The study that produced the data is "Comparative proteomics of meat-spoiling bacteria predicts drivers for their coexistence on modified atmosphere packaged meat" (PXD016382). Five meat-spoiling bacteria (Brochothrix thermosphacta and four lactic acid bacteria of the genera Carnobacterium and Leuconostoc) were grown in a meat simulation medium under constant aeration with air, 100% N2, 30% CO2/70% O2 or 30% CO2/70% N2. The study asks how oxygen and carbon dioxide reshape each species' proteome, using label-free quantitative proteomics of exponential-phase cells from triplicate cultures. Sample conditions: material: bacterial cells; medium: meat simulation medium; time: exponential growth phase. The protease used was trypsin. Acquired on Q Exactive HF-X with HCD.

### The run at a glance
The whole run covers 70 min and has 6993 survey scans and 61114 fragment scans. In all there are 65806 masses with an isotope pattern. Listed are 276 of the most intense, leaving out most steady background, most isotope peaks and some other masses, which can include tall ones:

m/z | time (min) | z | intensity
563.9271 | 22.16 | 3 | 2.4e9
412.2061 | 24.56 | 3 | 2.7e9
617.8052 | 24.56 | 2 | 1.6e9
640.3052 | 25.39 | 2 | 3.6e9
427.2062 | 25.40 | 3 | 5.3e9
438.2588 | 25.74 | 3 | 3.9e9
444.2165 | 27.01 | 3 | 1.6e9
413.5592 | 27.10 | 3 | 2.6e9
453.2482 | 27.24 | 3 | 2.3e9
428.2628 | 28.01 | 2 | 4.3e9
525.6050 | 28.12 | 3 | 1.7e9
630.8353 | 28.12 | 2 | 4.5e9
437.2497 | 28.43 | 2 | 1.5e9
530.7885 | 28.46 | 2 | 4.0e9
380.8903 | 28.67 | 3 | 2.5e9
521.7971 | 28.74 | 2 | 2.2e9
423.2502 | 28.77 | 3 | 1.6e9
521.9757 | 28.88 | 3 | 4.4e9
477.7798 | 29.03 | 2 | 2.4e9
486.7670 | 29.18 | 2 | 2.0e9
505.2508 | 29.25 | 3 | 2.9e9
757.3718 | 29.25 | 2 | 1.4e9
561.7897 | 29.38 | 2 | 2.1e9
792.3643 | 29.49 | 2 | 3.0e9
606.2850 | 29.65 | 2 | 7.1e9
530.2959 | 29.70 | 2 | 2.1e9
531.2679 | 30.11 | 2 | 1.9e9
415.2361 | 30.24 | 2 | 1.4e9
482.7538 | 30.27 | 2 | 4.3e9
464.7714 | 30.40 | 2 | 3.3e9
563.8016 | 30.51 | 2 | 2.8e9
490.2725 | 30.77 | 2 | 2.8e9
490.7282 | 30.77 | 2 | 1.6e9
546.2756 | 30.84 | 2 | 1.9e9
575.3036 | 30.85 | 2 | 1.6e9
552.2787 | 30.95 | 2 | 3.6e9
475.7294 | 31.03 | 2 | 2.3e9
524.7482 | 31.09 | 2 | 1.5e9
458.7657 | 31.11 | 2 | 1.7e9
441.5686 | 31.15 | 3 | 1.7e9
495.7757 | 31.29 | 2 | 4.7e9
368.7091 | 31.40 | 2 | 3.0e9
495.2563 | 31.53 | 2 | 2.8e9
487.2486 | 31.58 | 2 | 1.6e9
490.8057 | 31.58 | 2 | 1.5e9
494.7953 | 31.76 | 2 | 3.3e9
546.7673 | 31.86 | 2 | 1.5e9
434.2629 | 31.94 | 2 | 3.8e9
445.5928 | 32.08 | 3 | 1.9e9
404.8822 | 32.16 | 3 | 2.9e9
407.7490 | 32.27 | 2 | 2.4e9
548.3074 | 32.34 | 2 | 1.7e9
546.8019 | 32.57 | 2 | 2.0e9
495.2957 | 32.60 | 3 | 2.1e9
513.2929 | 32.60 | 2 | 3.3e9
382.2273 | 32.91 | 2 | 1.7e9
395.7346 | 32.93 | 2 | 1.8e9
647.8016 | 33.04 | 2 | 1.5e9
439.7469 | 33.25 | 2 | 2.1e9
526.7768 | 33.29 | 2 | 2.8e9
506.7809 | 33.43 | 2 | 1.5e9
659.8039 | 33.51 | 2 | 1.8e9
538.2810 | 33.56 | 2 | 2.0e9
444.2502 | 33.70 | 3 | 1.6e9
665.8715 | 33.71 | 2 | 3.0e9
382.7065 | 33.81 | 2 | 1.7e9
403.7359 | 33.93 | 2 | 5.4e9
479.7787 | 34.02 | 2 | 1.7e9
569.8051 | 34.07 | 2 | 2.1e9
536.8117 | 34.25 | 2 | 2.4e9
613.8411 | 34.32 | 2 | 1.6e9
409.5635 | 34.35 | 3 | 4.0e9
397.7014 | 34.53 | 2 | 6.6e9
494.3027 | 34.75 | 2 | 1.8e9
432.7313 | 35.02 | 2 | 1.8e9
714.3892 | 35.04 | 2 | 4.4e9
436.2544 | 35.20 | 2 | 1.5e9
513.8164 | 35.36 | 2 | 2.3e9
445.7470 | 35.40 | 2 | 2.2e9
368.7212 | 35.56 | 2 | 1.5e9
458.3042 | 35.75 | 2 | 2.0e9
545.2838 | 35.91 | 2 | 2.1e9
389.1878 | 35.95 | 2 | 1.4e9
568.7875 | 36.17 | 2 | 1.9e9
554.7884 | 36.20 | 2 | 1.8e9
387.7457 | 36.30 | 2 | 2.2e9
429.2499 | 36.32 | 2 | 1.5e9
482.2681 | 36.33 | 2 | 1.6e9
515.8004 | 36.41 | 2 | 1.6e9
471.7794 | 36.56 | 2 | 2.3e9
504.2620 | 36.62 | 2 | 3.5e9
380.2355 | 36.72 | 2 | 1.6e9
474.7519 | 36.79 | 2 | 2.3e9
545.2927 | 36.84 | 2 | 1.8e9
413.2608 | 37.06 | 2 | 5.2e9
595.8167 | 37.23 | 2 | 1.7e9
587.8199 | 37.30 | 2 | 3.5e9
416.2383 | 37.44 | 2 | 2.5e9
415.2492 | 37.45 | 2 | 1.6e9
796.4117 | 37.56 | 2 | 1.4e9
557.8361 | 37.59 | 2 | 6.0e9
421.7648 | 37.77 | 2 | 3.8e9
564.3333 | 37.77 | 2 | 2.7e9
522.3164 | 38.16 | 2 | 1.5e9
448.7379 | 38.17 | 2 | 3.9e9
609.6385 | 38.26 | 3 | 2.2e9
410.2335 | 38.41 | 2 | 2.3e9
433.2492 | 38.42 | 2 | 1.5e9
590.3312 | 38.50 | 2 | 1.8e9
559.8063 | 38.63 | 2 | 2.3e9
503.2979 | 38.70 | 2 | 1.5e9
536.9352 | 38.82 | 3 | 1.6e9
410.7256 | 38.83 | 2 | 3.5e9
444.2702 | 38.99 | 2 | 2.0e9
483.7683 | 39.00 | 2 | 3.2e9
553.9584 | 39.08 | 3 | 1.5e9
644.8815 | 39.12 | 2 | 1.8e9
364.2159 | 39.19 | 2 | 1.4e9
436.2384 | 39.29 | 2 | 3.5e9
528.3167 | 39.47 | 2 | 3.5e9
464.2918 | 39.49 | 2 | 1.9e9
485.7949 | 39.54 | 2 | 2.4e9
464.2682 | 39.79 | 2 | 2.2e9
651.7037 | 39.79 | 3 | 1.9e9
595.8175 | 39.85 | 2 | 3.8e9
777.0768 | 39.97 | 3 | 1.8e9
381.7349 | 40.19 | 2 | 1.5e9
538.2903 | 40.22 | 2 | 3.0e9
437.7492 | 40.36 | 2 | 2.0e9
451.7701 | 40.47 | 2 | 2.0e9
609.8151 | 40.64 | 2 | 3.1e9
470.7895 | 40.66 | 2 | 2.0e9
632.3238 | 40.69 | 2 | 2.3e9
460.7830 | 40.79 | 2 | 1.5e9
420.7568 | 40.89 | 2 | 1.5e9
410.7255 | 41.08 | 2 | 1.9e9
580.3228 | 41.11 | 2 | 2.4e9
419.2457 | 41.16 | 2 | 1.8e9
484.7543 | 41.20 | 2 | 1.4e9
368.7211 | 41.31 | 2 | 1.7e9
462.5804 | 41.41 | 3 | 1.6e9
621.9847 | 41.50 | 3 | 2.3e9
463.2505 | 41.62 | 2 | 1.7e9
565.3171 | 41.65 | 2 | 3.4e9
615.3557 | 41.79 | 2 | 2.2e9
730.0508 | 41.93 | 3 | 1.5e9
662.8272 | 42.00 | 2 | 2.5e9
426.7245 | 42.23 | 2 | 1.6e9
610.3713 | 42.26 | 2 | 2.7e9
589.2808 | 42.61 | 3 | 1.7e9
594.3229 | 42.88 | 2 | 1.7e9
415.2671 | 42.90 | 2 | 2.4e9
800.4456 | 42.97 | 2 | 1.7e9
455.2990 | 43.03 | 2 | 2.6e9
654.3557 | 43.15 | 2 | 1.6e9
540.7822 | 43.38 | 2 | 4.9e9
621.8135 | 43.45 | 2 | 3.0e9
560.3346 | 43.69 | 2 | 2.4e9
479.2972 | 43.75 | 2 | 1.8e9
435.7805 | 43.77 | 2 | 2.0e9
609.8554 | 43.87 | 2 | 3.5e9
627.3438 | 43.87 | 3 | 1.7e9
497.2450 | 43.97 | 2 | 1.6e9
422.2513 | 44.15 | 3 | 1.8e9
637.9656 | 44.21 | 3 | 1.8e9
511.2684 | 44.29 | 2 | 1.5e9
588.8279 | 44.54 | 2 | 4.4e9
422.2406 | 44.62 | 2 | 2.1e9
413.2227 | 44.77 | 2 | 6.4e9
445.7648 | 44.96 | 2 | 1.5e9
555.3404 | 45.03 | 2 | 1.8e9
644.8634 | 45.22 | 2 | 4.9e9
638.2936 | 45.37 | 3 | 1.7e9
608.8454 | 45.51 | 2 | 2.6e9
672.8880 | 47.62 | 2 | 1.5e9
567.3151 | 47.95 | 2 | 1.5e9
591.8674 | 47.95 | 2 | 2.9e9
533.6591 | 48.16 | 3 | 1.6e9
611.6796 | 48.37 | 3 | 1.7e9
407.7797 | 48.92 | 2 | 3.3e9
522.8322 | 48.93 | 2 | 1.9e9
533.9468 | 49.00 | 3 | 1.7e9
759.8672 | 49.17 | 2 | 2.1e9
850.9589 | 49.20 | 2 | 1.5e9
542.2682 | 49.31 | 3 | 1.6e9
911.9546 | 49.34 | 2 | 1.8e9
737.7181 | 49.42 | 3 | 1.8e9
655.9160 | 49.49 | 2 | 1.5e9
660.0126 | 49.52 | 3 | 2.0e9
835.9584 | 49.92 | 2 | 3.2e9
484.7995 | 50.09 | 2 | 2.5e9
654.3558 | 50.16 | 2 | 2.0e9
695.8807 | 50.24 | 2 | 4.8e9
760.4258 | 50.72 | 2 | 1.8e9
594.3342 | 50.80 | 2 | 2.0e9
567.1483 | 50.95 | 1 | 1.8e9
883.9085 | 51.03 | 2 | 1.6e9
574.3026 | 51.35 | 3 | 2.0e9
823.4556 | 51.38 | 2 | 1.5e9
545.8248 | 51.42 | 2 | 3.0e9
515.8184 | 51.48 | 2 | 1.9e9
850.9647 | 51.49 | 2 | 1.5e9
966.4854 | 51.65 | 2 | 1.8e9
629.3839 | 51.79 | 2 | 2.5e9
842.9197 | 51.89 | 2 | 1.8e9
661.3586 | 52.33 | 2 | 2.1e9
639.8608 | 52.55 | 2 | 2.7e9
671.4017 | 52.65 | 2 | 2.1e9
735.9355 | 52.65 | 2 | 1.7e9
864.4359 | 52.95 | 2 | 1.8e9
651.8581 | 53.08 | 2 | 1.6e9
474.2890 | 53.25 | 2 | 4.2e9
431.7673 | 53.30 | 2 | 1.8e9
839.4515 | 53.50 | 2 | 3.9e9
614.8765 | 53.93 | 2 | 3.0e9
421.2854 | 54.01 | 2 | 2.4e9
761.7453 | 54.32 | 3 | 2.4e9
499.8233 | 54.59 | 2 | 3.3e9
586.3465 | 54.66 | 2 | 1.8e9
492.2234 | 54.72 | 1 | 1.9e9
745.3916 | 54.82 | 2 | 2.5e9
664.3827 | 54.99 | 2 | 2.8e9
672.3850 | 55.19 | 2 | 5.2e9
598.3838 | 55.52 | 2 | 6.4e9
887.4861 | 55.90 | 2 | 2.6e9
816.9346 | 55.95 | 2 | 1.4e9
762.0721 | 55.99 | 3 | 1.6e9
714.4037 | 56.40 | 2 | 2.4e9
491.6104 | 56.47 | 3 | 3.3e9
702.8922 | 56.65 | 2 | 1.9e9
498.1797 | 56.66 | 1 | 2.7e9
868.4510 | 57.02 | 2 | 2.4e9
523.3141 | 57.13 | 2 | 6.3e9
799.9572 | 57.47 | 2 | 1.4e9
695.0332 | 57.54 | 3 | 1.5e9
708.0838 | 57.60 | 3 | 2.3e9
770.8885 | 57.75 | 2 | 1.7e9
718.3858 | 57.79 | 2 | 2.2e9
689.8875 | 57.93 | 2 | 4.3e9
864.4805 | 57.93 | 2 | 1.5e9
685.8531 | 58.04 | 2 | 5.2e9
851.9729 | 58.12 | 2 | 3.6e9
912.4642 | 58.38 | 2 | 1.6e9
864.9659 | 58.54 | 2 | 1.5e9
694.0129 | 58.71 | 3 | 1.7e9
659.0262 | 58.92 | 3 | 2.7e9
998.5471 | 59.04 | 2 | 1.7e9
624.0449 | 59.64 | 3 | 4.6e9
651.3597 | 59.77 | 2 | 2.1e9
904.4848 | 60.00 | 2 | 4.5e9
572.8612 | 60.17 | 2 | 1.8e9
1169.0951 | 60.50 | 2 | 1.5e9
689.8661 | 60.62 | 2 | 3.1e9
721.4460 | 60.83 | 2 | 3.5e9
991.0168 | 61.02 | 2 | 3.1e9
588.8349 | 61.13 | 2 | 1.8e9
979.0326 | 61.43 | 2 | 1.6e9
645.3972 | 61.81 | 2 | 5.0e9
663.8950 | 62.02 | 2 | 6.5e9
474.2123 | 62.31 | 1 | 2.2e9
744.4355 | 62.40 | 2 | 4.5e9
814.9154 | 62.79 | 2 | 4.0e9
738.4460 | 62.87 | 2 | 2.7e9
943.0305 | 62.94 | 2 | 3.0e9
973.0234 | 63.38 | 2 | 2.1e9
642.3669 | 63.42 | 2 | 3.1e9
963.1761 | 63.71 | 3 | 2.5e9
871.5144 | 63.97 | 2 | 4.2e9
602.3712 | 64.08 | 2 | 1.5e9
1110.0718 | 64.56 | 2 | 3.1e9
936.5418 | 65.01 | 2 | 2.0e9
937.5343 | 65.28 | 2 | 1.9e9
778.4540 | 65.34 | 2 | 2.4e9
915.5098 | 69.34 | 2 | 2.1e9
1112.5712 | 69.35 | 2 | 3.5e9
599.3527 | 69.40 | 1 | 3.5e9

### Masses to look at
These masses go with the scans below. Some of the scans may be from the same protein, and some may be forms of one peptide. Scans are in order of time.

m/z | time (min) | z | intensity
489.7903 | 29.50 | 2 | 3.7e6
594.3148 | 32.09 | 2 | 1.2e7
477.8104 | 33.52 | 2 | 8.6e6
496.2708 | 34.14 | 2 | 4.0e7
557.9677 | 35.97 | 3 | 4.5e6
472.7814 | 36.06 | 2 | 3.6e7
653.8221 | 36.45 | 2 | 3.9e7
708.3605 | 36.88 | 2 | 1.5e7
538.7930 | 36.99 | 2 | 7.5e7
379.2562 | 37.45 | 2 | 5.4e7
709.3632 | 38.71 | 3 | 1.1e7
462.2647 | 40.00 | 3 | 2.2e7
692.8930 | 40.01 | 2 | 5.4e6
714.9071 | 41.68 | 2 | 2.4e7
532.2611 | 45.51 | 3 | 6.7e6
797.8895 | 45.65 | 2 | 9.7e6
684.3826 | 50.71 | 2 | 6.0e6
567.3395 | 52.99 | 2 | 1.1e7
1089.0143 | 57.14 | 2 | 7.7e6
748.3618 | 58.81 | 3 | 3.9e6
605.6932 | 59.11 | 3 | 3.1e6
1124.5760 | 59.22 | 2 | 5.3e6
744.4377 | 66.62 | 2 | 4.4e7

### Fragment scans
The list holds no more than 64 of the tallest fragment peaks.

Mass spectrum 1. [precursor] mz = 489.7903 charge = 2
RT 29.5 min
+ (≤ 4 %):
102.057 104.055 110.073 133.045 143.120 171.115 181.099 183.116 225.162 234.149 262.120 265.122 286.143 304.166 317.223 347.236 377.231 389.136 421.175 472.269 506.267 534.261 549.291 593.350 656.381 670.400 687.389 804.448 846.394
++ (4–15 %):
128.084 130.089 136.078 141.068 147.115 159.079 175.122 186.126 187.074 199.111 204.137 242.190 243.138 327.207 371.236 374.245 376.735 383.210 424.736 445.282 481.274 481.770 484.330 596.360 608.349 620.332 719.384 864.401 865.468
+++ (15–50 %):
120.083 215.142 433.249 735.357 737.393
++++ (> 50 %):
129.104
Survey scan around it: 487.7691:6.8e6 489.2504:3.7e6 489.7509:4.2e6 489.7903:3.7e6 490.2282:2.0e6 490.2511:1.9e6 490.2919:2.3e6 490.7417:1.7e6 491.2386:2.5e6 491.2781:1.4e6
Best candidate: LKEYAGIGK, probability 99%
What each peak is: {"imm E": 102.057, "y1-H2O": 129.104, "y1-NH3": 130.089, "imm Y": 136.078, "y1": 147.115, "y2-H2O": 186.126, "y2": 204.137, "b2-NH3": 225.162, "b2": 242.190, "y3": 317.223, "b3": 371.236, "y4": 374.245, "internal-EYAG": 421.175, "y8-NH3²⁺": 424.736, "y8²⁺": 433.249, "y5": 445.282, "precursor-NH3²⁺": 481.274, "y6": 608.349, "y7-H2O": 719.384, "y7": 737.393}

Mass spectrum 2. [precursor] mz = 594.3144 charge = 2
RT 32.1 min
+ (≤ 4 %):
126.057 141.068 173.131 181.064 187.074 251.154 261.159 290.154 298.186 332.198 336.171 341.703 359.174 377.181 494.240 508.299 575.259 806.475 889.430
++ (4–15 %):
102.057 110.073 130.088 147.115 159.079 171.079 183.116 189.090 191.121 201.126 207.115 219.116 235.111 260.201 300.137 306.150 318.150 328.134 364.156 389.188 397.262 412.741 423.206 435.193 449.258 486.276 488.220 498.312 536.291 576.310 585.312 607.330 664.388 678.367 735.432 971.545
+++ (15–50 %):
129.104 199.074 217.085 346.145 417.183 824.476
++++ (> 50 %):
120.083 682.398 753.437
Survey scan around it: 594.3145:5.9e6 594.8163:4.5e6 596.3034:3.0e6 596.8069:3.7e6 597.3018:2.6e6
Best candidate: ESFAASPTHLK, probability 99%
What each peak is: {"a1": 102.057, "imm H": 110.073, "imm F": 120.083, "y1-H2O": 129.104, "y1-NH3": 130.088, "internal-AS-H2O": 141.068, "y1": 147.115, "internal-AS": 159.079, "a2": 189.090, "internal-FA-CO": 191.121, "b2-H2O": 199.074, "internal-SF-CO": 207.115, "b2": 217.085, "internal-FA": 219.116, "internal-SF": 235.111, "internal-HL": 251.154, "y2": 260.201, "internal-FAA": 290.154, "y5²⁺": 298.186, "internal-SFA": 306.150, "internal-PTH": 336.171, "y6²⁺": 341.703, "b3-H2O": 346.145, "b3": 364.156, "y3": 397.262, "y8²⁺": 412.741, "b4-H2O": 417.183, "internal-SPTH": 423.206, "b4": 435.193, "internal-PTHL": 449.258, "y9²⁺": 486.276, "b5-H2O": 488.220, "y4": 498.312, "b6-H2O": 575.259, "precursor-H2O²⁺": 585.312, "y6-H2O": 664.388, "y6": 682.398, "y7-H2O": 735.432, "y7": 753.437, "y8": 824.476, "y9": 971.545}

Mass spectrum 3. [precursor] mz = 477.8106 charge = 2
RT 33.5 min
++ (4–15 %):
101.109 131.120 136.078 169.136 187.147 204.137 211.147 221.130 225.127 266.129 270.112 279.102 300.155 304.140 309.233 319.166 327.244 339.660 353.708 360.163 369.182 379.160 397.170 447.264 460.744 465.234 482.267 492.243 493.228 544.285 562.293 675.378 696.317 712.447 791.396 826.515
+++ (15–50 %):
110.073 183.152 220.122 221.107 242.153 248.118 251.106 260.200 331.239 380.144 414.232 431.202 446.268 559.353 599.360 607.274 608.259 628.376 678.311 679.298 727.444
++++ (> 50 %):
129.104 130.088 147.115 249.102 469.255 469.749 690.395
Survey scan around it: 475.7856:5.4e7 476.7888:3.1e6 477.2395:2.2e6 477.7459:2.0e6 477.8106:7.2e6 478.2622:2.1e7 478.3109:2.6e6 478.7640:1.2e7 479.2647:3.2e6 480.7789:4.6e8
Best candidate: KVVPGDVLK, probability 99%
What each peak is: {"a1": 101.109, "y1-H2O": 129.104, "y1-NH3": 130.088, "y1": 147.115, "b4-NH3²⁺": 204.137, "b2-NH3": 211.147, "y2": 260.200, "internal-PGD": 270.112, "b3-H2O": 309.233, "b3": 327.244, "internal-VPGD": 369.182, "internal-PGDVL": 482.267, "y6": 628.376, "y7": 727.444, "y8": 826.515}

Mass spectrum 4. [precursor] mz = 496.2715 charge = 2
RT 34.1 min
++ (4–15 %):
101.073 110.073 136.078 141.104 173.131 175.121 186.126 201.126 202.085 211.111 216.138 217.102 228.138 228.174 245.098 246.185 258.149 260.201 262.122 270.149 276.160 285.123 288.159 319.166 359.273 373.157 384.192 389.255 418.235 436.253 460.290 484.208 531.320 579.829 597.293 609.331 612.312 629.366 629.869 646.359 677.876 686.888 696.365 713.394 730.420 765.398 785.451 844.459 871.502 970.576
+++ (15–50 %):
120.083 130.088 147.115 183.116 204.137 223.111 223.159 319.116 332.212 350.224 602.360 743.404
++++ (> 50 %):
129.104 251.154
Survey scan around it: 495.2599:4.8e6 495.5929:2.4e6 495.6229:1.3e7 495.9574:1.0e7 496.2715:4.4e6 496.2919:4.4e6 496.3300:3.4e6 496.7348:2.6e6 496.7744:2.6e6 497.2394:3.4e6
Best candidate: FNQALVDGK, probability 99%
What each peak is: {"imm Q": 101.073, "imm F": 120.083, "y1-H2O": 129.104, "y1-NH3": 130.088, "y1": 147.115, "y2-H2O": 186.126, "y2": 204.137, "b2-NH3": 245.098, "b2": 262.122, "y3": 319.166, "b3-NH3": 373.157, "y4": 418.235, "y5": 531.320, "y6": 602.360, "y7-NH3": 713.394, "y7": 730.420, "y8": 844.459}

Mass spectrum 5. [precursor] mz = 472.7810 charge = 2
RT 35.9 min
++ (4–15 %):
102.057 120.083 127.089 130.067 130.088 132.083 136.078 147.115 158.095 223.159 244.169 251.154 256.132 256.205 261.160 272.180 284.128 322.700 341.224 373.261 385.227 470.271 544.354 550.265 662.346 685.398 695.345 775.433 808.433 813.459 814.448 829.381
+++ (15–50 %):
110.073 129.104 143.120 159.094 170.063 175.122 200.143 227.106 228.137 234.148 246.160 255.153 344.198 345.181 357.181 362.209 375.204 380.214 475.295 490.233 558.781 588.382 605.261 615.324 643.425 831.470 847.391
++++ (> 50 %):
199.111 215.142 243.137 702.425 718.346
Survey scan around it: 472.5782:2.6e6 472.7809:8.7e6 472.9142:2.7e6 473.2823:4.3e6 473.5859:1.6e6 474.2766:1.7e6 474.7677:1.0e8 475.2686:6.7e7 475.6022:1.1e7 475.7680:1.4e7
Best candidate: IENLIQSK, probability 99%
What each peak is: {"imm E": 102.057, "y1-H2O": 129.104, "y1-NH3": 130.088, "y1": 147.115, "a2": 215.142, "y2": 234.148, "b2": 243.137, "internal-NLI": 341.224, "y3-H2O": 344.198, "y3-NH3": 345.181, "b3": 357.181, "y3": 362.209, "b4": 470.271, "y4": 475.295, "y5": 588.382, "y6-NH3": 685.398, "y6": 702.425, "y7-H2O": 813.459, "y7-NH3": 814.448, "y7": 831.470}

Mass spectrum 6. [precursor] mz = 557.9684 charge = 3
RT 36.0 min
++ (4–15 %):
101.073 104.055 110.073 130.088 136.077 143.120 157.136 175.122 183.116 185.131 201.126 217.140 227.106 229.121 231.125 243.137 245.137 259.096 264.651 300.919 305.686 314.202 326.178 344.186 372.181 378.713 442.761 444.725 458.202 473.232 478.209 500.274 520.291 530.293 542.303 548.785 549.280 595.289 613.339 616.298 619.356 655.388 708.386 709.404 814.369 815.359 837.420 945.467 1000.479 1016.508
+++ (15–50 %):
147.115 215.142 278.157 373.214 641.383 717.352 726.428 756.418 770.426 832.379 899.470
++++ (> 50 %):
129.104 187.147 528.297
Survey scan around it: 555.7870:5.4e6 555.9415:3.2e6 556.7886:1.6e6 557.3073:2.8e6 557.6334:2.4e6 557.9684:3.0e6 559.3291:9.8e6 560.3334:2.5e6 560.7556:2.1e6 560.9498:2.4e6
Best candidate: LKENGLALDTNEPEK via the M+1 peak, probability 99%
What each peak is: {"y1-H2O": 129.104, "y1-NH3": 130.088, "y1": 147.115, "y3": 373.214, "y8²⁺": 473.232, "b10²⁺": 528.297, "b5": 542.303, "y5": 616.298, "b6": 655.388, "b7-NH3": 709.404, "y6": 717.352, "b7": 726.428, "y7-H2O": 814.369, "y7-NH3": 815.359, "y7": 832.379, "y8": 945.467, "y9": 1016.508}

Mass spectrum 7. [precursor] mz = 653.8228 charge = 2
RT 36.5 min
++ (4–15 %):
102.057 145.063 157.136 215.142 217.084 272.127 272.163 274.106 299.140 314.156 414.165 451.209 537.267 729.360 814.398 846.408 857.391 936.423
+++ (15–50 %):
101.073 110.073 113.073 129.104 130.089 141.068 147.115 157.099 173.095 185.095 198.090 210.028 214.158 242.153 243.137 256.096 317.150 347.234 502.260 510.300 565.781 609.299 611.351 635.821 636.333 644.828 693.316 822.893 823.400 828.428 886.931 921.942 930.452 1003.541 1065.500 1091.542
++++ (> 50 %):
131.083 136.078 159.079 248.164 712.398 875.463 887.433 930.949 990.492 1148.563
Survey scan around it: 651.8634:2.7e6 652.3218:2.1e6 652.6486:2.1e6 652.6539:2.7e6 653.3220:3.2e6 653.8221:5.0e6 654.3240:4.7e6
Best candidate: ASGTDYTTYVTK, probability 99%
What each peak is: {"y1-H2O": 129.104, "y1-NH3": 130.089, "a2": 131.083, "imm Y": 136.078, "b2-H2O": 141.068, "internal-SG": 145.063, "y1": 147.115, "b2": 159.079, "b3-H2O": 198.090, "internal-TD": 217.084, "y2": 248.164, "internal-GTD-H2O": 256.096, "internal-GTD": 274.106, "b4-H2O": 299.140, "b4": 317.150, "y3": 347.234, "b5-H2O": 414.165, "y4": 510.300, "y9-H2O²⁺": 537.267, "y10-H2O²⁺": 565.781, "y11-H2O²⁺": 609.299, "y5": 611.351, "y6": 712.398, "y7": 875.463, "y8": 990.492, "y9": 1091.542, "y10": 1148.563}

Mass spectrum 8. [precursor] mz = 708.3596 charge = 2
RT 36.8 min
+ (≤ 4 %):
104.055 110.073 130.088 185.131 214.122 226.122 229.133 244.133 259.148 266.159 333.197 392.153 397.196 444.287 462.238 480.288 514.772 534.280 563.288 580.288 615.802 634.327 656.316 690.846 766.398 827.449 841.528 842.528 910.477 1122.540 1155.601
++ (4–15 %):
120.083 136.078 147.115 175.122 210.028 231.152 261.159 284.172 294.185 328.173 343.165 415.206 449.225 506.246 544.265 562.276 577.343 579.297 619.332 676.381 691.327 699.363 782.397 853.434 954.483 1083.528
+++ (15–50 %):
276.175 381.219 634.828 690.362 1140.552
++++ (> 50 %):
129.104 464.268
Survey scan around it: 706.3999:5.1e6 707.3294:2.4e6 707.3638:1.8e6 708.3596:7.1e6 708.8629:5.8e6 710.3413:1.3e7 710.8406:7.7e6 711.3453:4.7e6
Best candidate: FKGETAYLGGMNK, probability 90%
What each peak is: {"imm M": 104.055, "imm F": 120.083, "y1-H2O": 129.104, "y1-NH3": 130.088, "imm Y": 136.078, "y1": 147.115, "y2-NH3": 244.133, "b2-NH3": 259.148, "y2": 261.159, "b2": 276.175, "b3": 333.197, "y4": 449.225, "b4": 462.238, "y5": 506.246, "b5": 563.288, "y6": 619.332, "b6": 634.327, "y12²⁺": 634.828, "precursor-H2O²⁺": 699.363, "y7": 782.397, "y8": 853.434, "b8": 910.477, "y9": 954.483, "y10": 1083.528, "y11-H2O": 1122.540, "y11": 1140.552}

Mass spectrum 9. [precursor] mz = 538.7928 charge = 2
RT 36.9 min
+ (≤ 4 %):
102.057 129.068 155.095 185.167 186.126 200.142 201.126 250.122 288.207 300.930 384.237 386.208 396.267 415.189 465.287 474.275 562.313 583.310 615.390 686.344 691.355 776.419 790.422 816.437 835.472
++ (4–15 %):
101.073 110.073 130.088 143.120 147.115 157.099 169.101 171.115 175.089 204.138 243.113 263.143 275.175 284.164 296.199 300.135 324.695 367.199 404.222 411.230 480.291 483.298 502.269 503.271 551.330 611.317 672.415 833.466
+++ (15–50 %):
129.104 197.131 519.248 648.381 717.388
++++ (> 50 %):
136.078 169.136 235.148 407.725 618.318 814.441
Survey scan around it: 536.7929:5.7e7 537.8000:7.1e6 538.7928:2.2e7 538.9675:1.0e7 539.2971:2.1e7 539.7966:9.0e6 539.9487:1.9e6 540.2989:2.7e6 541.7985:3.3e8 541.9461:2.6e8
Best candidate: YVPVVDEAGK, probability 99%
What each peak is: {"internal-AG-CO": 101.073, "imm E": 102.057, "internal-AG": 129.068, "y1-H2O": 129.104, "y1-NH3": 130.088, "imm Y": 136.078, "y1": 147.115, "internal-VP-CO": 169.136, "y2-H2O": 186.126, "internal-VP": 197.131, "y2": 204.138, "a2": 235.148, "b2": 263.143, "y3": 275.175, "internal-VPV": 296.199, "y4-H2O": 386.208, "y4": 404.222, "y8²⁺": 407.725, "internal-PVVD": 411.230, "internal-VDEA": 415.189, "y5": 519.248, "y6": 618.318, "y7": 717.388, "y8": 814.441}

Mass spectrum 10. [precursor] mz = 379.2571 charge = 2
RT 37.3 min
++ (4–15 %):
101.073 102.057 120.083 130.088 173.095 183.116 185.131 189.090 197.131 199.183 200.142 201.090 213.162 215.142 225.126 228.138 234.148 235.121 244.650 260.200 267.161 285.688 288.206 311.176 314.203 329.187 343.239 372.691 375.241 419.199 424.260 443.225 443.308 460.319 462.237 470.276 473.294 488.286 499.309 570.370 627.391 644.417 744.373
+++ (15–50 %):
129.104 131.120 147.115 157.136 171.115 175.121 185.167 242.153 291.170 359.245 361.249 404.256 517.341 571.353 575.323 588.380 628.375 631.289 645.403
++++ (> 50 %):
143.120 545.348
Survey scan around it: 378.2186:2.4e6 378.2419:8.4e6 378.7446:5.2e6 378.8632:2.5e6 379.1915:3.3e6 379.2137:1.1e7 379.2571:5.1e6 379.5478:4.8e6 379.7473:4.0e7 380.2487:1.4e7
Best candidate: LVGIVTR, probability 65%
What each peak is: {"y1": 175.121, "a2": 185.167, "b2": 213.162, "y3": 375.241, "y5": 545.348, "y6-NH3": 627.391, "y6": 644.417}

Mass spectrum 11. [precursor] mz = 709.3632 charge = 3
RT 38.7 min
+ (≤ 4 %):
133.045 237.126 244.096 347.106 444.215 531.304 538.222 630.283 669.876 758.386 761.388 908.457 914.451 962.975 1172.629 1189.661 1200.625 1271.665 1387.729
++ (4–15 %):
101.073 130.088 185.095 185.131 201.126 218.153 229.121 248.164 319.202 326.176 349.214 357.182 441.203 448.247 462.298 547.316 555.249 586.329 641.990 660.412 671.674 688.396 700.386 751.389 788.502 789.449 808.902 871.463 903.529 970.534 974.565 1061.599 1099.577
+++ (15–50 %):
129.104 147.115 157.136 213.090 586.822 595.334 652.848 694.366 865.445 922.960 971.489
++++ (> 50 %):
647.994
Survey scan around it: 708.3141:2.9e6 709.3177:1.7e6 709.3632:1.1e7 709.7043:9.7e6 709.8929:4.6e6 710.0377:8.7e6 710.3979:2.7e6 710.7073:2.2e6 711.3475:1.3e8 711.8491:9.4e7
Best candidate: LAPDLDNPNSGDKTPELTTK, probability 90%
What each peak is: {"y1-H2O": 129.104, "y1-NH3": 130.088, "y1": 147.115, "a2": 157.136, "b2": 185.131, "y2": 248.164, "internal-PDL": 326.176, "y3": 349.214, "internal-PDLD": 441.203, "y4": 462.298, "internal-PDLDN": 555.249, "y18³⁺": 647.994, "y19³⁺": 671.674, "y6": 688.396, "y13²⁺": 694.366, "y14²⁺": 751.389, "y7": 789.449, "y15²⁺": 808.902, "y16²⁺": 865.445, "y17-NH3²⁺": 914.451, "y17²⁺": 922.960, "y18-NH3²⁺": 962.975, "y18²⁺": 971.489, "y13": 1387.729}

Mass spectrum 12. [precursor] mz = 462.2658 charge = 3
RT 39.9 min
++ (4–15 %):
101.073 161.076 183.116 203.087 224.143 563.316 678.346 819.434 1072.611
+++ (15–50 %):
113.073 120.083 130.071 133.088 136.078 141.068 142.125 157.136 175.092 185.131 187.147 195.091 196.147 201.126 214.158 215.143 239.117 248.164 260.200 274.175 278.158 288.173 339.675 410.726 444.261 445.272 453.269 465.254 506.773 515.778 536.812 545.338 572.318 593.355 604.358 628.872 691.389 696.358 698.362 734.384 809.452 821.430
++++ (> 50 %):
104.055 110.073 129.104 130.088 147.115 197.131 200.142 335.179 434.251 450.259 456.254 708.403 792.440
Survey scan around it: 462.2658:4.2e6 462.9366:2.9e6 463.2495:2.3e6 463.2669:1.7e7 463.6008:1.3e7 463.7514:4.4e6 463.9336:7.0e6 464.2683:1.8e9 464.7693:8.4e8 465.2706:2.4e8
Best candidate: QLLTHTSGIVGMK, probability 99%
What each peak is: {"a1": 101.073, "imm M": 104.055, "imm H": 110.073, "y1-H2O": 129.104, "y1-NH3": 130.088, "y1": 147.115, "internal-LT-CO": 187.147, "internal-LT-H2O": 197.131, "a2": 214.158, "internal-LT": 215.143, "b2-H2O": 224.143, "internal-TH": 239.117, "y2": 278.158, "b5-H2O²⁺": 288.173, "y3": 335.179, "b8-H2O²⁺": 410.726, "y4": 434.251, "y9²⁺": 465.254, "y10-H2O²⁺": 506.773, "y10²⁺": 515.778, "y11-H2O²⁺": 563.316, "y11²⁺": 572.318, "b5": 593.355, "y6": 604.358, "y7": 691.389, "y8": 792.440, "b8-NH3": 821.430}

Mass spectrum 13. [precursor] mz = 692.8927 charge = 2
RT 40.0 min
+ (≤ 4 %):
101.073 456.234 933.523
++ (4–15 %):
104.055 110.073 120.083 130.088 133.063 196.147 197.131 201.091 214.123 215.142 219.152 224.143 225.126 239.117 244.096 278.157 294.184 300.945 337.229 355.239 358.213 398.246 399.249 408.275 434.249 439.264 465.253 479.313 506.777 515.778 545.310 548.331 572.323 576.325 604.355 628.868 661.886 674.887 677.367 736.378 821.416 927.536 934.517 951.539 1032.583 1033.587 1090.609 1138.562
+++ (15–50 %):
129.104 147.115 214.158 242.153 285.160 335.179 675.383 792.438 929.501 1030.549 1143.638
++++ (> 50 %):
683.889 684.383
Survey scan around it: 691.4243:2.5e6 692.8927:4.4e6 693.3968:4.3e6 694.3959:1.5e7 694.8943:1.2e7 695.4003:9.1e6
Same neutral mass as scan 12, in a different charge state and at about the same time. Recurring here: that scan's y2, y3, y4, y6, y8, y9²⁺, y10²⁺ and y11²⁺.
Best candidate: QLLTHTSGIVGMK, probability 99%
What each peak is: {"a1": 101.073, "imm M": 104.055, "imm H": 110.073, "y1-H2O": 129.104, "y1-NH3": 130.088, "y1": 147.115, "internal-LT-H2O": 197.131, "a2": 214.158, "internal-LT": 215.142, "b2-H2O": 224.143, "b2-NH3": 225.126, "internal-TH": 239.117, "b2": 242.153, "y2": 278.157, "y3": 335.179, "b3-H2O": 337.229, "b3": 355.239, "y4": 434.249, "b4-NH3": 439.264, "y9²⁺": 465.253, "y10-H2O²⁺": 506.777, "y10²⁺": 515.778, "b11-H2O²⁺": 545.310, "y11²⁺": 572.323, "b5-NH3": 576.325, "y6": 604.355, "y12²⁺": 628.868, "b6-NH3": 677.367, "precursor-H2O²⁺": 683.889, "precursor-NH3²⁺": 684.383, "y8": 792.438, "y9": 929.501, "b9-H2O": 933.523, "b9-NH3": 934.517, "b9": 951.539, "y10": 1030.549, "b10-NH3": 1033.587, "b11-NH3": 1090.609, "y11": 1143.638}

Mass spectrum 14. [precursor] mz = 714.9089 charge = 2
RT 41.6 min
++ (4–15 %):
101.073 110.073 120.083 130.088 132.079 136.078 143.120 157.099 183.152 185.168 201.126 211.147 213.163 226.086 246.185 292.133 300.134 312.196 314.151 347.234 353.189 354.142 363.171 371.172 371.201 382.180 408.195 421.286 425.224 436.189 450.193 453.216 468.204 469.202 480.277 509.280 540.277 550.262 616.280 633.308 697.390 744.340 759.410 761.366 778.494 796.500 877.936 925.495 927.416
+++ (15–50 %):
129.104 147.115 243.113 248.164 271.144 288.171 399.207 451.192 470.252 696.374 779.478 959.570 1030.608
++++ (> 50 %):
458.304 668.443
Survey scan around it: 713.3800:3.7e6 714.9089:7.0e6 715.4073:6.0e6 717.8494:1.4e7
Best candidate: VGNQAYQPLPITK, probability 99%
What each peak is: {"imm Q": 101.073, "a2": 129.104, "y1-NH3": 130.088, "imm Y": 136.078, "y1": 147.115, "b2": 157.099, "internal-PL-CO": 183.152, "internal-PL": 211.147, "internal-NQ": 243.113, "y2": 248.164, "b3": 271.144, "internal-YQ": 292.133, "internal-GNQ": 300.134, "internal-PIT": 312.196, "internal-NQA": 314.151, "internal-QAY": 363.171, "internal-GNQA": 371.172, "b4-NH3": 382.180, "b4": 399.207, "internal-PLPI": 421.286, "b5-NH3": 453.216, "y4": 458.304, "b6-NH3": 616.280, "b6": 633.308, "y6": 668.443, "b7-NH3": 744.340, "b7": 761.366, "y7-H2O": 778.494, "y7-NH3": 779.478, "y7": 796.500, "y8": 959.570, "y9": 1030.608}

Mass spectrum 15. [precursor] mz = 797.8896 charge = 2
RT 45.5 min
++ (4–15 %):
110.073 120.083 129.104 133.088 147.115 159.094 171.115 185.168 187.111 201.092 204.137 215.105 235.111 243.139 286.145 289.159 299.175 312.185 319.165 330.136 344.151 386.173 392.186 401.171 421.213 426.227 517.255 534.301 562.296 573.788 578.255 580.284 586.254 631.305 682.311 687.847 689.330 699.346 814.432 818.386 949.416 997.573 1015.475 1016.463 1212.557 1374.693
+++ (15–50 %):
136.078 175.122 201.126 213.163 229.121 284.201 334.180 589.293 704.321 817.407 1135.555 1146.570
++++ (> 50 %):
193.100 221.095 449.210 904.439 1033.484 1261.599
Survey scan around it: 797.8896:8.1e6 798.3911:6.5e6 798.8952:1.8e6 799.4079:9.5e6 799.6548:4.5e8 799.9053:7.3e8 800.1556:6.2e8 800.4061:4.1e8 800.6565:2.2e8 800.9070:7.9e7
Best candidate: GYIDIESIDYNHR, probability 99%
What each peak is: {"imm H": 110.073, "imm Y": 136.078, "y1": 175.122, "a2": 193.100, "internal-SI": 201.126, "b2": 221.095, "internal-ID": 229.121, "internal-IE": 243.139, "y2": 312.185, "b3": 334.180, "internal-YID": 392.186, "a4": 421.213, "y3": 426.227, "b4": 449.210, "a5": 534.301, "b5": 562.296, "y9²⁺": 573.788, "y4": 589.293, "y10²⁺": 631.305, "y11²⁺": 687.847, "y5": 704.321, "y6": 817.407, "y7": 904.439, "y8-H2O": 1015.475, "y8-NH3": 1016.463, "y8": 1033.484, "y9": 1146.570, "y10": 1261.599, "y11": 1374.693}

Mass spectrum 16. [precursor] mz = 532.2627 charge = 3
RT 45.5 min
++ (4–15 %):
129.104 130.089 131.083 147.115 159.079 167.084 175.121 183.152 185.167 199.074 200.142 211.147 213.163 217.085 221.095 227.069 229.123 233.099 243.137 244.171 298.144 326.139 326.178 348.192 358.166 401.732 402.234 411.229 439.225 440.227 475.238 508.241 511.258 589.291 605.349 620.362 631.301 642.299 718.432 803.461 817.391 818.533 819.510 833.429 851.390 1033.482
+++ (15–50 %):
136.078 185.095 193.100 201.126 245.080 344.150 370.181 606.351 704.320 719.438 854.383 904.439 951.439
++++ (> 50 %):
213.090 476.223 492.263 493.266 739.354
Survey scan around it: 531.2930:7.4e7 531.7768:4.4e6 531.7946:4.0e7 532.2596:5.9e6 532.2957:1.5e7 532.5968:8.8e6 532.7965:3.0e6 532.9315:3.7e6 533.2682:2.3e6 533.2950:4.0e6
Same neutral mass as scan 15, at another charge and at about the same time. The peaks in common include scan 15's b2, y1, y4, y5, y7, y8 and y10²⁺.
Best candidate: GYIDIESIDYNHR, probability 99%
What each peak is: {"imm Y": 136.078, "y1": 175.121, "a2": 193.100, "b2": 221.095, "y5-NH3²⁺": 344.150, "y8-H2O²⁺": 508.241, "y4": 589.291, "y10²⁺": 631.301, "y5": 704.320, "y7": 904.439, "y8": 1033.482}

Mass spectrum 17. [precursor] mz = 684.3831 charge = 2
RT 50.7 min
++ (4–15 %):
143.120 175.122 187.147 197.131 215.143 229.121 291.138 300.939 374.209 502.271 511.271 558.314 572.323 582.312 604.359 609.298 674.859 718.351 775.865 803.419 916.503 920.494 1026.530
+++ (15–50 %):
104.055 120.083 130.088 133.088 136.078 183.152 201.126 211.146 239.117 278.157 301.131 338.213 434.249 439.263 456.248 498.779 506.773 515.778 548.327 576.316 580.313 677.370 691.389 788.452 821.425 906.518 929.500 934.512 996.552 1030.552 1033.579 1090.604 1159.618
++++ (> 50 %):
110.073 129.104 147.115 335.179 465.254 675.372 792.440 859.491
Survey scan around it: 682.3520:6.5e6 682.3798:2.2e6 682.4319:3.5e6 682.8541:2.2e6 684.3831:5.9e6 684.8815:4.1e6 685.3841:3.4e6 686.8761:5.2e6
Relative to scan 13, the neutral mass is about 17.02 Da lighter. The peaks in common include that scan's y4, y6, y8, y9, y9²⁺, y10, y10²⁺ and y11²⁺. Shifted by that mass: that scan's b3 to 338.213, b9 to 934.512.
Best candidate: [Gln->pyro-Glu]-QLLTHTSGIVGMK, probability 99%
What each peak is: {"imm M": 104.055, "imm H": 110.073, "y1-H2O": 129.104, "y1-NH3": 130.088, "y1": 147.115, "internal-LT-CO": 187.147, "a2": 197.131, "internal-LT": 215.143, "internal-TH": 239.117, "y2": 278.157, "y3": 335.179, "b3": 338.213, "y4": 434.249, "b4": 439.263, "y9-H2O²⁺": 456.248, "y9²⁺": 465.254, "y10-H2O²⁺": 506.773, "y10²⁺": 515.778, "a5": 548.327, "b5-H2O": 558.314, "y11²⁺": 572.323, "b5": 576.316, "y6": 604.359, "precursor-H2O²⁺": 675.372, "b6": 677.370, "y7": 691.389, "y8": 792.440, "b8-H2O": 803.419, "b8": 821.425, "a9": 906.518, "b9-H2O": 916.503, "y9": 929.500, "b9": 934.512, "y10": 1030.552, "b10": 1033.579, "b11": 1090.604}

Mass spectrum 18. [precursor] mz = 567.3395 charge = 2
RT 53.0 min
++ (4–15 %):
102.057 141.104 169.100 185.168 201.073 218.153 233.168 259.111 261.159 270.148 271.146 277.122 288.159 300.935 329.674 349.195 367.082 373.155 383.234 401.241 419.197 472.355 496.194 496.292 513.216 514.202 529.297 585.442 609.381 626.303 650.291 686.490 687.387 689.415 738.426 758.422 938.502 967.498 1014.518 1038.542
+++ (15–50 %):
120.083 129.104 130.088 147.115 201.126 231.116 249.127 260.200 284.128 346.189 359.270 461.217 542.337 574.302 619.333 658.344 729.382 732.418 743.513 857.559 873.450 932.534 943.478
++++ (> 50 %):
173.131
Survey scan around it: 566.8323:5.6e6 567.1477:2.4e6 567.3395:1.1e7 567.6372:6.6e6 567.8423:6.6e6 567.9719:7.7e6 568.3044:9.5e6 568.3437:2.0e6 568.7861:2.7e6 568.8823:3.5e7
Best candidate: EFNGTLLVIK, probability 99%
What each peak is: {"a1": 102.057, "imm F": 120.083, "y1-H2O": 129.104, "y1-NH3": 130.088, "y1": 147.115, "a2": 249.127, "b2-H2O": 259.111, "y2": 260.200, "b2": 277.122, "y3": 359.270, "b3-H2O": 373.155, "y4": 472.355, "y5": 585.442, "y6": 686.490, "y7": 743.513, "y8": 857.559}
Apparently also in the isolation window: RMLQEAVDALIDNGR, 3+, precursor 567.64. Ions: y3 346.189, b3 401.241, y4 461.217, b4 529.297, y5 574.302, b5 658.344, y6 687.387, b6 729.382, y7 758.422, y8 873.450, b8 943.478, b9 1014.518

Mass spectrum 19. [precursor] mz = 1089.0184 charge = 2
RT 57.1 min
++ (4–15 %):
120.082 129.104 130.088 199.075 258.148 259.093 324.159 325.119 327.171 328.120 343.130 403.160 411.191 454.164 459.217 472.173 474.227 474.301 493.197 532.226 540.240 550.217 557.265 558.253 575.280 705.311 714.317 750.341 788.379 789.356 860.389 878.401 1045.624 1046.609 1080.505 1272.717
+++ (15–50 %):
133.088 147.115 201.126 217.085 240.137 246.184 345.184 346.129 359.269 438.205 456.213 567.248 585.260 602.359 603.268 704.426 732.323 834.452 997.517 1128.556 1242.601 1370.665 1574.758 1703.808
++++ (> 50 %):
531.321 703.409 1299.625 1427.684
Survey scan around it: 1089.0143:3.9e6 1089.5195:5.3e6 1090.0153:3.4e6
Best candidate: GSLSEEFGAGNMYMTAGDLVK, probability 99%
What each peak is: {"imm F": 120.082, "y1-H2O": 129.104, "y1-NH3": 130.088, "y1": 147.115, "internal-SE-H2O": 199.075, "internal-SL": 201.126, "internal-SE": 217.085, "b3-H2O": 240.137, "y2": 246.184, "b3": 258.148, "b4-H2O": 327.171, "internal-SEE-H2O": 328.120, "b4": 345.184, "internal-SEE": 346.129, "y3": 359.269, "b5-H2O": 456.213, "internal-LSEE": 459.217, "b5": 474.227, "y4": 474.301, "internal-SEEF": 493.197, "y5": 531.321, "b6-H2O": 585.260, "y6": 602.359, "b6": 603.268, "y7": 703.409, "b7-H2O": 732.323, "b7": 750.341, "b8-H2O": 789.356, "y8": 834.452, "b9-H2O": 860.389, "b9": 878.401, "y9": 997.517, "precursor-NH3²⁺": 1080.505, "y10": 1128.556, "y11": 1242.601, "y12": 1299.625, "y13": 1370.665, "y14": 1427.684, "y15": 1574.758, "y16": 1703.808}

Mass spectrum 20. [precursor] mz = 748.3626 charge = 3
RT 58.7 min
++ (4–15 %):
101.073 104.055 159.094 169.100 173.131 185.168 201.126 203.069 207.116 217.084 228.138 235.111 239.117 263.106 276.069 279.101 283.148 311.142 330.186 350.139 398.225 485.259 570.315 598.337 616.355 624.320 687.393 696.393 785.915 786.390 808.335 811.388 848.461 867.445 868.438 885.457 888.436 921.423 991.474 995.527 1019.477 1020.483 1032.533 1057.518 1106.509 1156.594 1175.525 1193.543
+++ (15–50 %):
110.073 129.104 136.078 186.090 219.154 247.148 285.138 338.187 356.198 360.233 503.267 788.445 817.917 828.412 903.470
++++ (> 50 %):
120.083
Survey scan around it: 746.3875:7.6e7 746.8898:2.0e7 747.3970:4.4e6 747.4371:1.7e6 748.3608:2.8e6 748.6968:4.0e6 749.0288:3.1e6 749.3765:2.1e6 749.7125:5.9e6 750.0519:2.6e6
Best candidate: ANLSHTGFYDSFDTALFHTV, probability 99%
What each peak is: {"imm H": 110.073, "imm F": 120.083, "imm Y": 136.078, "b2": 186.090, "y2-H2O": 201.126, "internal-DS": 203.069, "internal-SF-CO": 207.116, "internal-DT": 217.084, "internal-NL": 228.138, "internal-SF": 235.111, "internal-HT": 239.117, "internal-FD": 263.106, "internal-YD": 279.101, "internal-FY-CO": 283.148, "internal-FH": 285.138, "internal-FY": 311.142, "y3-H2O": 338.187, "internal-DSF": 350.139, "y3": 356.198, "internal-LFH": 398.225, "y4-H2O": 485.259, "y4": 503.267, "y5-H2O": 598.337, "y5": 616.355, "b6": 624.320, "y6": 687.393, "y7": 788.445, "b8-NH3": 811.388, "b8": 828.412, "y8-H2O": 885.457, "y8": 903.470, "b9": 991.474, "y18-H2O²⁺": 1020.483, "y9-H2O": 1032.533, "b10": 1106.509, "b11-H2O": 1175.525, "b11": 1193.543}

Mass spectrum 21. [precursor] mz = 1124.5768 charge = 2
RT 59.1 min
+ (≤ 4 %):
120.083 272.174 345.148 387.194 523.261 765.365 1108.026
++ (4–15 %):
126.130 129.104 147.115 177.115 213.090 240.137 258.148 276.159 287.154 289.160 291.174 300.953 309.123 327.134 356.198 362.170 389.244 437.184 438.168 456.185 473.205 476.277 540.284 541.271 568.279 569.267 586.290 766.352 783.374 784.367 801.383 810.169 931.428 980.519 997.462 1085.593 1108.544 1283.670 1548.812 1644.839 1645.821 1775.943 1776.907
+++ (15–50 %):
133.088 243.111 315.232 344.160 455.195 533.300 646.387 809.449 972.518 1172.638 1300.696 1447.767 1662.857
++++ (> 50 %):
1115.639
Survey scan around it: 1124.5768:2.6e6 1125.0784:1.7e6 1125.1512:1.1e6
Best candidate: ETNQLNTFQSLYYIGSIEK, probability 99%
What each peak is: {"imm F": 120.083, "y1-H2O": 129.104, "y1": 147.115, "b2-H2O": 213.090, "internal-NQ": 243.111, "y2-H2O": 258.148, "y2": 276.159, "b3-H2O": 327.134, "internal-TNQ": 344.160, "b3": 345.148, "internal-NQL": 356.198, "internal-GSIE": 387.194, "y3": 389.244, "b4-H2O": 455.195, "b4": 473.205, "y4": 476.277, "y5": 533.300, "b5-H2O": 568.279, "b5-NH3": 569.267, "b5": 586.290, "y6": 646.387, "b7-H2O": 783.374, "b7": 801.383, "y7": 809.449, "b8-NH3": 931.428, "y8": 972.518, "y9": 1085.593, "y10": 1172.638, "y11-NH3": 1283.670, "y11": 1300.696, "y12": 1447.767, "y13": 1548.812, "y14-H2O": 1644.839, "y14-NH3": 1645.821, "y14": 1662.857, "y15": 1775.943}

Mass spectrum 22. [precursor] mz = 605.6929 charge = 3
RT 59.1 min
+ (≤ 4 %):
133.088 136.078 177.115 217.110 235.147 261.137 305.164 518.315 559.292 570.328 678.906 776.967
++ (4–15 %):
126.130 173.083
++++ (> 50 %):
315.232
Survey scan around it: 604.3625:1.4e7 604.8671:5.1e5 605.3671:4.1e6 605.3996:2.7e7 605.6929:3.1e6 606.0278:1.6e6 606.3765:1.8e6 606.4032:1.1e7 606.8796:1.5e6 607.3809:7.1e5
Best candidate: YVPVVDEAGKLVGIVTR, probability 60%
What each peak is: {"imm Y": 136.078, "a2": 235.147, "y13²⁺": 678.906, "y15²⁺": 776.967}

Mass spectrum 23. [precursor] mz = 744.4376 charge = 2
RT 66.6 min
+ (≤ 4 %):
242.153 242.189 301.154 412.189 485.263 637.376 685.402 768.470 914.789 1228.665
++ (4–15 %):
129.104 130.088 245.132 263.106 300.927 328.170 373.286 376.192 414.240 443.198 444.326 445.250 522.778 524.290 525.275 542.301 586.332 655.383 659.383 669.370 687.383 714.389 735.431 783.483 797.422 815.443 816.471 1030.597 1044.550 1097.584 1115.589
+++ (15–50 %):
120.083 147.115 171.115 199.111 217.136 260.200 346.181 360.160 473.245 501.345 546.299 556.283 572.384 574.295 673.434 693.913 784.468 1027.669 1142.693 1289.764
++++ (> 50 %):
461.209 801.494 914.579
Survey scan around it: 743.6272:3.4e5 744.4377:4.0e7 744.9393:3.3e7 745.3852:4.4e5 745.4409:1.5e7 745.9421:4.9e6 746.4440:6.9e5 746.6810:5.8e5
Best candidate: TPFDILQTAGAILK, probability 99%
What each peak is: {"imm F": 120.083, "y1-H2O": 129.104, "y1-NH3": 130.088, "y1": 147.115, "a2": 171.115, "b2": 199.111, "internal-PF-CO": 217.136, "internal-LQ": 242.153, "y2-H2O": 242.189, "internal-PF": 245.132, "y2": 260.200, "internal-FD": 263.106, "internal-QTA": 301.154, "b3-H2O": 328.170, "b3": 346.181, "internal-PFD": 360.160, "y3": 373.286, "internal-FDI": 376.192, "internal-LQTA": 414.240, "b4-H2O": 443.198, "y4": 444.326, "b4": 461.209, "internal-PFDI": 473.245, "y5": 501.345, "a5": 546.299, "b5-H2O": 556.283, "y6": 572.384, "b5": 574.295, "internal-PFDIL": 586.332, "a6": 659.383, "b6-H2O": 669.370, "y7": 673.434, "y13-NH3²⁺": 685.402, "b6": 687.383, "y13²⁺": 693.913, "internal-PFDILQ": 714.389, "precursor-H2O²⁺": 735.431, "y8-H2O": 783.483, "y8-NH3": 784.468, "y8": 801.494, "b7": 815.443, "y9": 914.579, "y10": 1027.669, "b10": 1044.550, "b11-H2O": 1097.584, "b11": 1115.589, "y11": 1142.693, "b12": 1228.665, "y12": 1289.764}

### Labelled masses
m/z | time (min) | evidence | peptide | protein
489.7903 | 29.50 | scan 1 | LKEYAGIGK | fabZ
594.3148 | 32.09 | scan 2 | ESFAASPTHLK | Beta-lactamase-related domain-containing protein (A0A7Z8CYU7)
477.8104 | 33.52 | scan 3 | KVVPGDVLK | fabZ
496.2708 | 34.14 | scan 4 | FNQALVDGK | Beta-lactamase-related domain-containing protein (A0A7Z8CYU7)
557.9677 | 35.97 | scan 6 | LKENGLALDTNEPEK via the M+1 peak | Beta-lactamase-related domain-containing protein (A0A7Z8CYU7)
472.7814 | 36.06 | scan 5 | IENLIQSK | Beta-lactamase-related domain-containing protein (A0A7Z8CYU7)
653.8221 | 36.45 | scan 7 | ASGTDYTTYVTK | a variant or close relative of Beta-lactamase-related domain-containing protein (A0A7Z8CYU7)
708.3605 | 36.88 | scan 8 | FKGETAYLGGMNK | fabZ
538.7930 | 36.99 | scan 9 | YVPVVDEAGK | Quaternary amine transport ATP-binding protein (A0AAW8RDE6)
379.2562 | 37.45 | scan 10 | LVGIVTR (uncertain) | Quaternary amine transport ATP-binding protein (A0AAW8RDE6), if the peptide is right
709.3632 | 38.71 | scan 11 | LAPDLDNPNSGDKTPELTTK | Beta-lactamase-related domain-containing protein (A0A7Z8CYU7)
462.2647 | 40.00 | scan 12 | QLLTHTSGIVGMK | Beta-lactamase-related domain-containing protein (A0A7Z8CYU7)
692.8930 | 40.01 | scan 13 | QLLTHTSGIVGMK | Beta-lactamase-related domain-containing protein (A0A7Z8CYU7)
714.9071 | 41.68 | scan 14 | VGNQAYQPLPITK | Beta-lactamase-related domain-containing protein (A0A7Z8CYU7)
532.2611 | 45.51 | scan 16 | GYIDIESIDYNHR | Quaternary amine transport ATP-binding protein (A0AAW8RDE6)
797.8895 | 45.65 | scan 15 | GYIDIESIDYNHR | Quaternary amine transport ATP-binding protein (A0AAW8RDE6)
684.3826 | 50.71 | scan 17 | [Gln->pyro-Glu]-QLLTHTSGIVGMK | Beta-lactamase-related domain-containing protein (A0A7Z8CYU7)
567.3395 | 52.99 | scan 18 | EFNGTLLVIK | Beta-lactamase-related domain-containing protein (A0A7Z8CYU7)
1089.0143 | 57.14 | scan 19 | GSLSEEFGAGNMYMTAGDLVK | Beta-lactamase-related domain-containing protein (A0A7Z8CYU7)
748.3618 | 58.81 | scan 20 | ANLSHTGFYDSFDTALFHTV | Beta-lactamase-related domain-containing protein (A0A7Z8CYU7)
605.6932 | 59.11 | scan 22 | YVPVVDEAGKLVGIVTR (uncertain) | Quaternary amine transport ATP-binding protein (A0AAW8RDE6), if the peptide is right
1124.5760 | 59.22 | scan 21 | ETNQLNTFQSLYYIGSIEK | Beta-lactamase-related domain-containing protein (A0A7Z8CYU7)
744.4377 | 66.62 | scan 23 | TPFDILQTAGAILK | Beta-lactamase-related domain-containing protein (A0A7Z8CYU7)

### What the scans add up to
- Scans 1, 3 and 8: 3 peptides of 3-hydroxyacyl-[acyl-carrier-protein] dehydratase FabZ (fabZ, A0A2R7ZZH4). These scans cover residues 80-92, 98-106 and 114-122 of its 143 residues.
- Scans 2, 4, 5, 6, 7, 11, 12, 13, 14, 17, 18, 19, 20, 21 and 23: 13 peptides of Beta-lactamase-related domain-containing protein (CKN69_05765, A0A7Z8CYU7) or of its close relatives.
- Scans 9, 15 and 16: 2 peptides of Quaternary amine transport ATP-binding protein (MX635_04485, A0AAW8RDE6). These scans cover residues 294-306 and 342-351 of its 393 residues. Scans 10 and 22 may belong here too.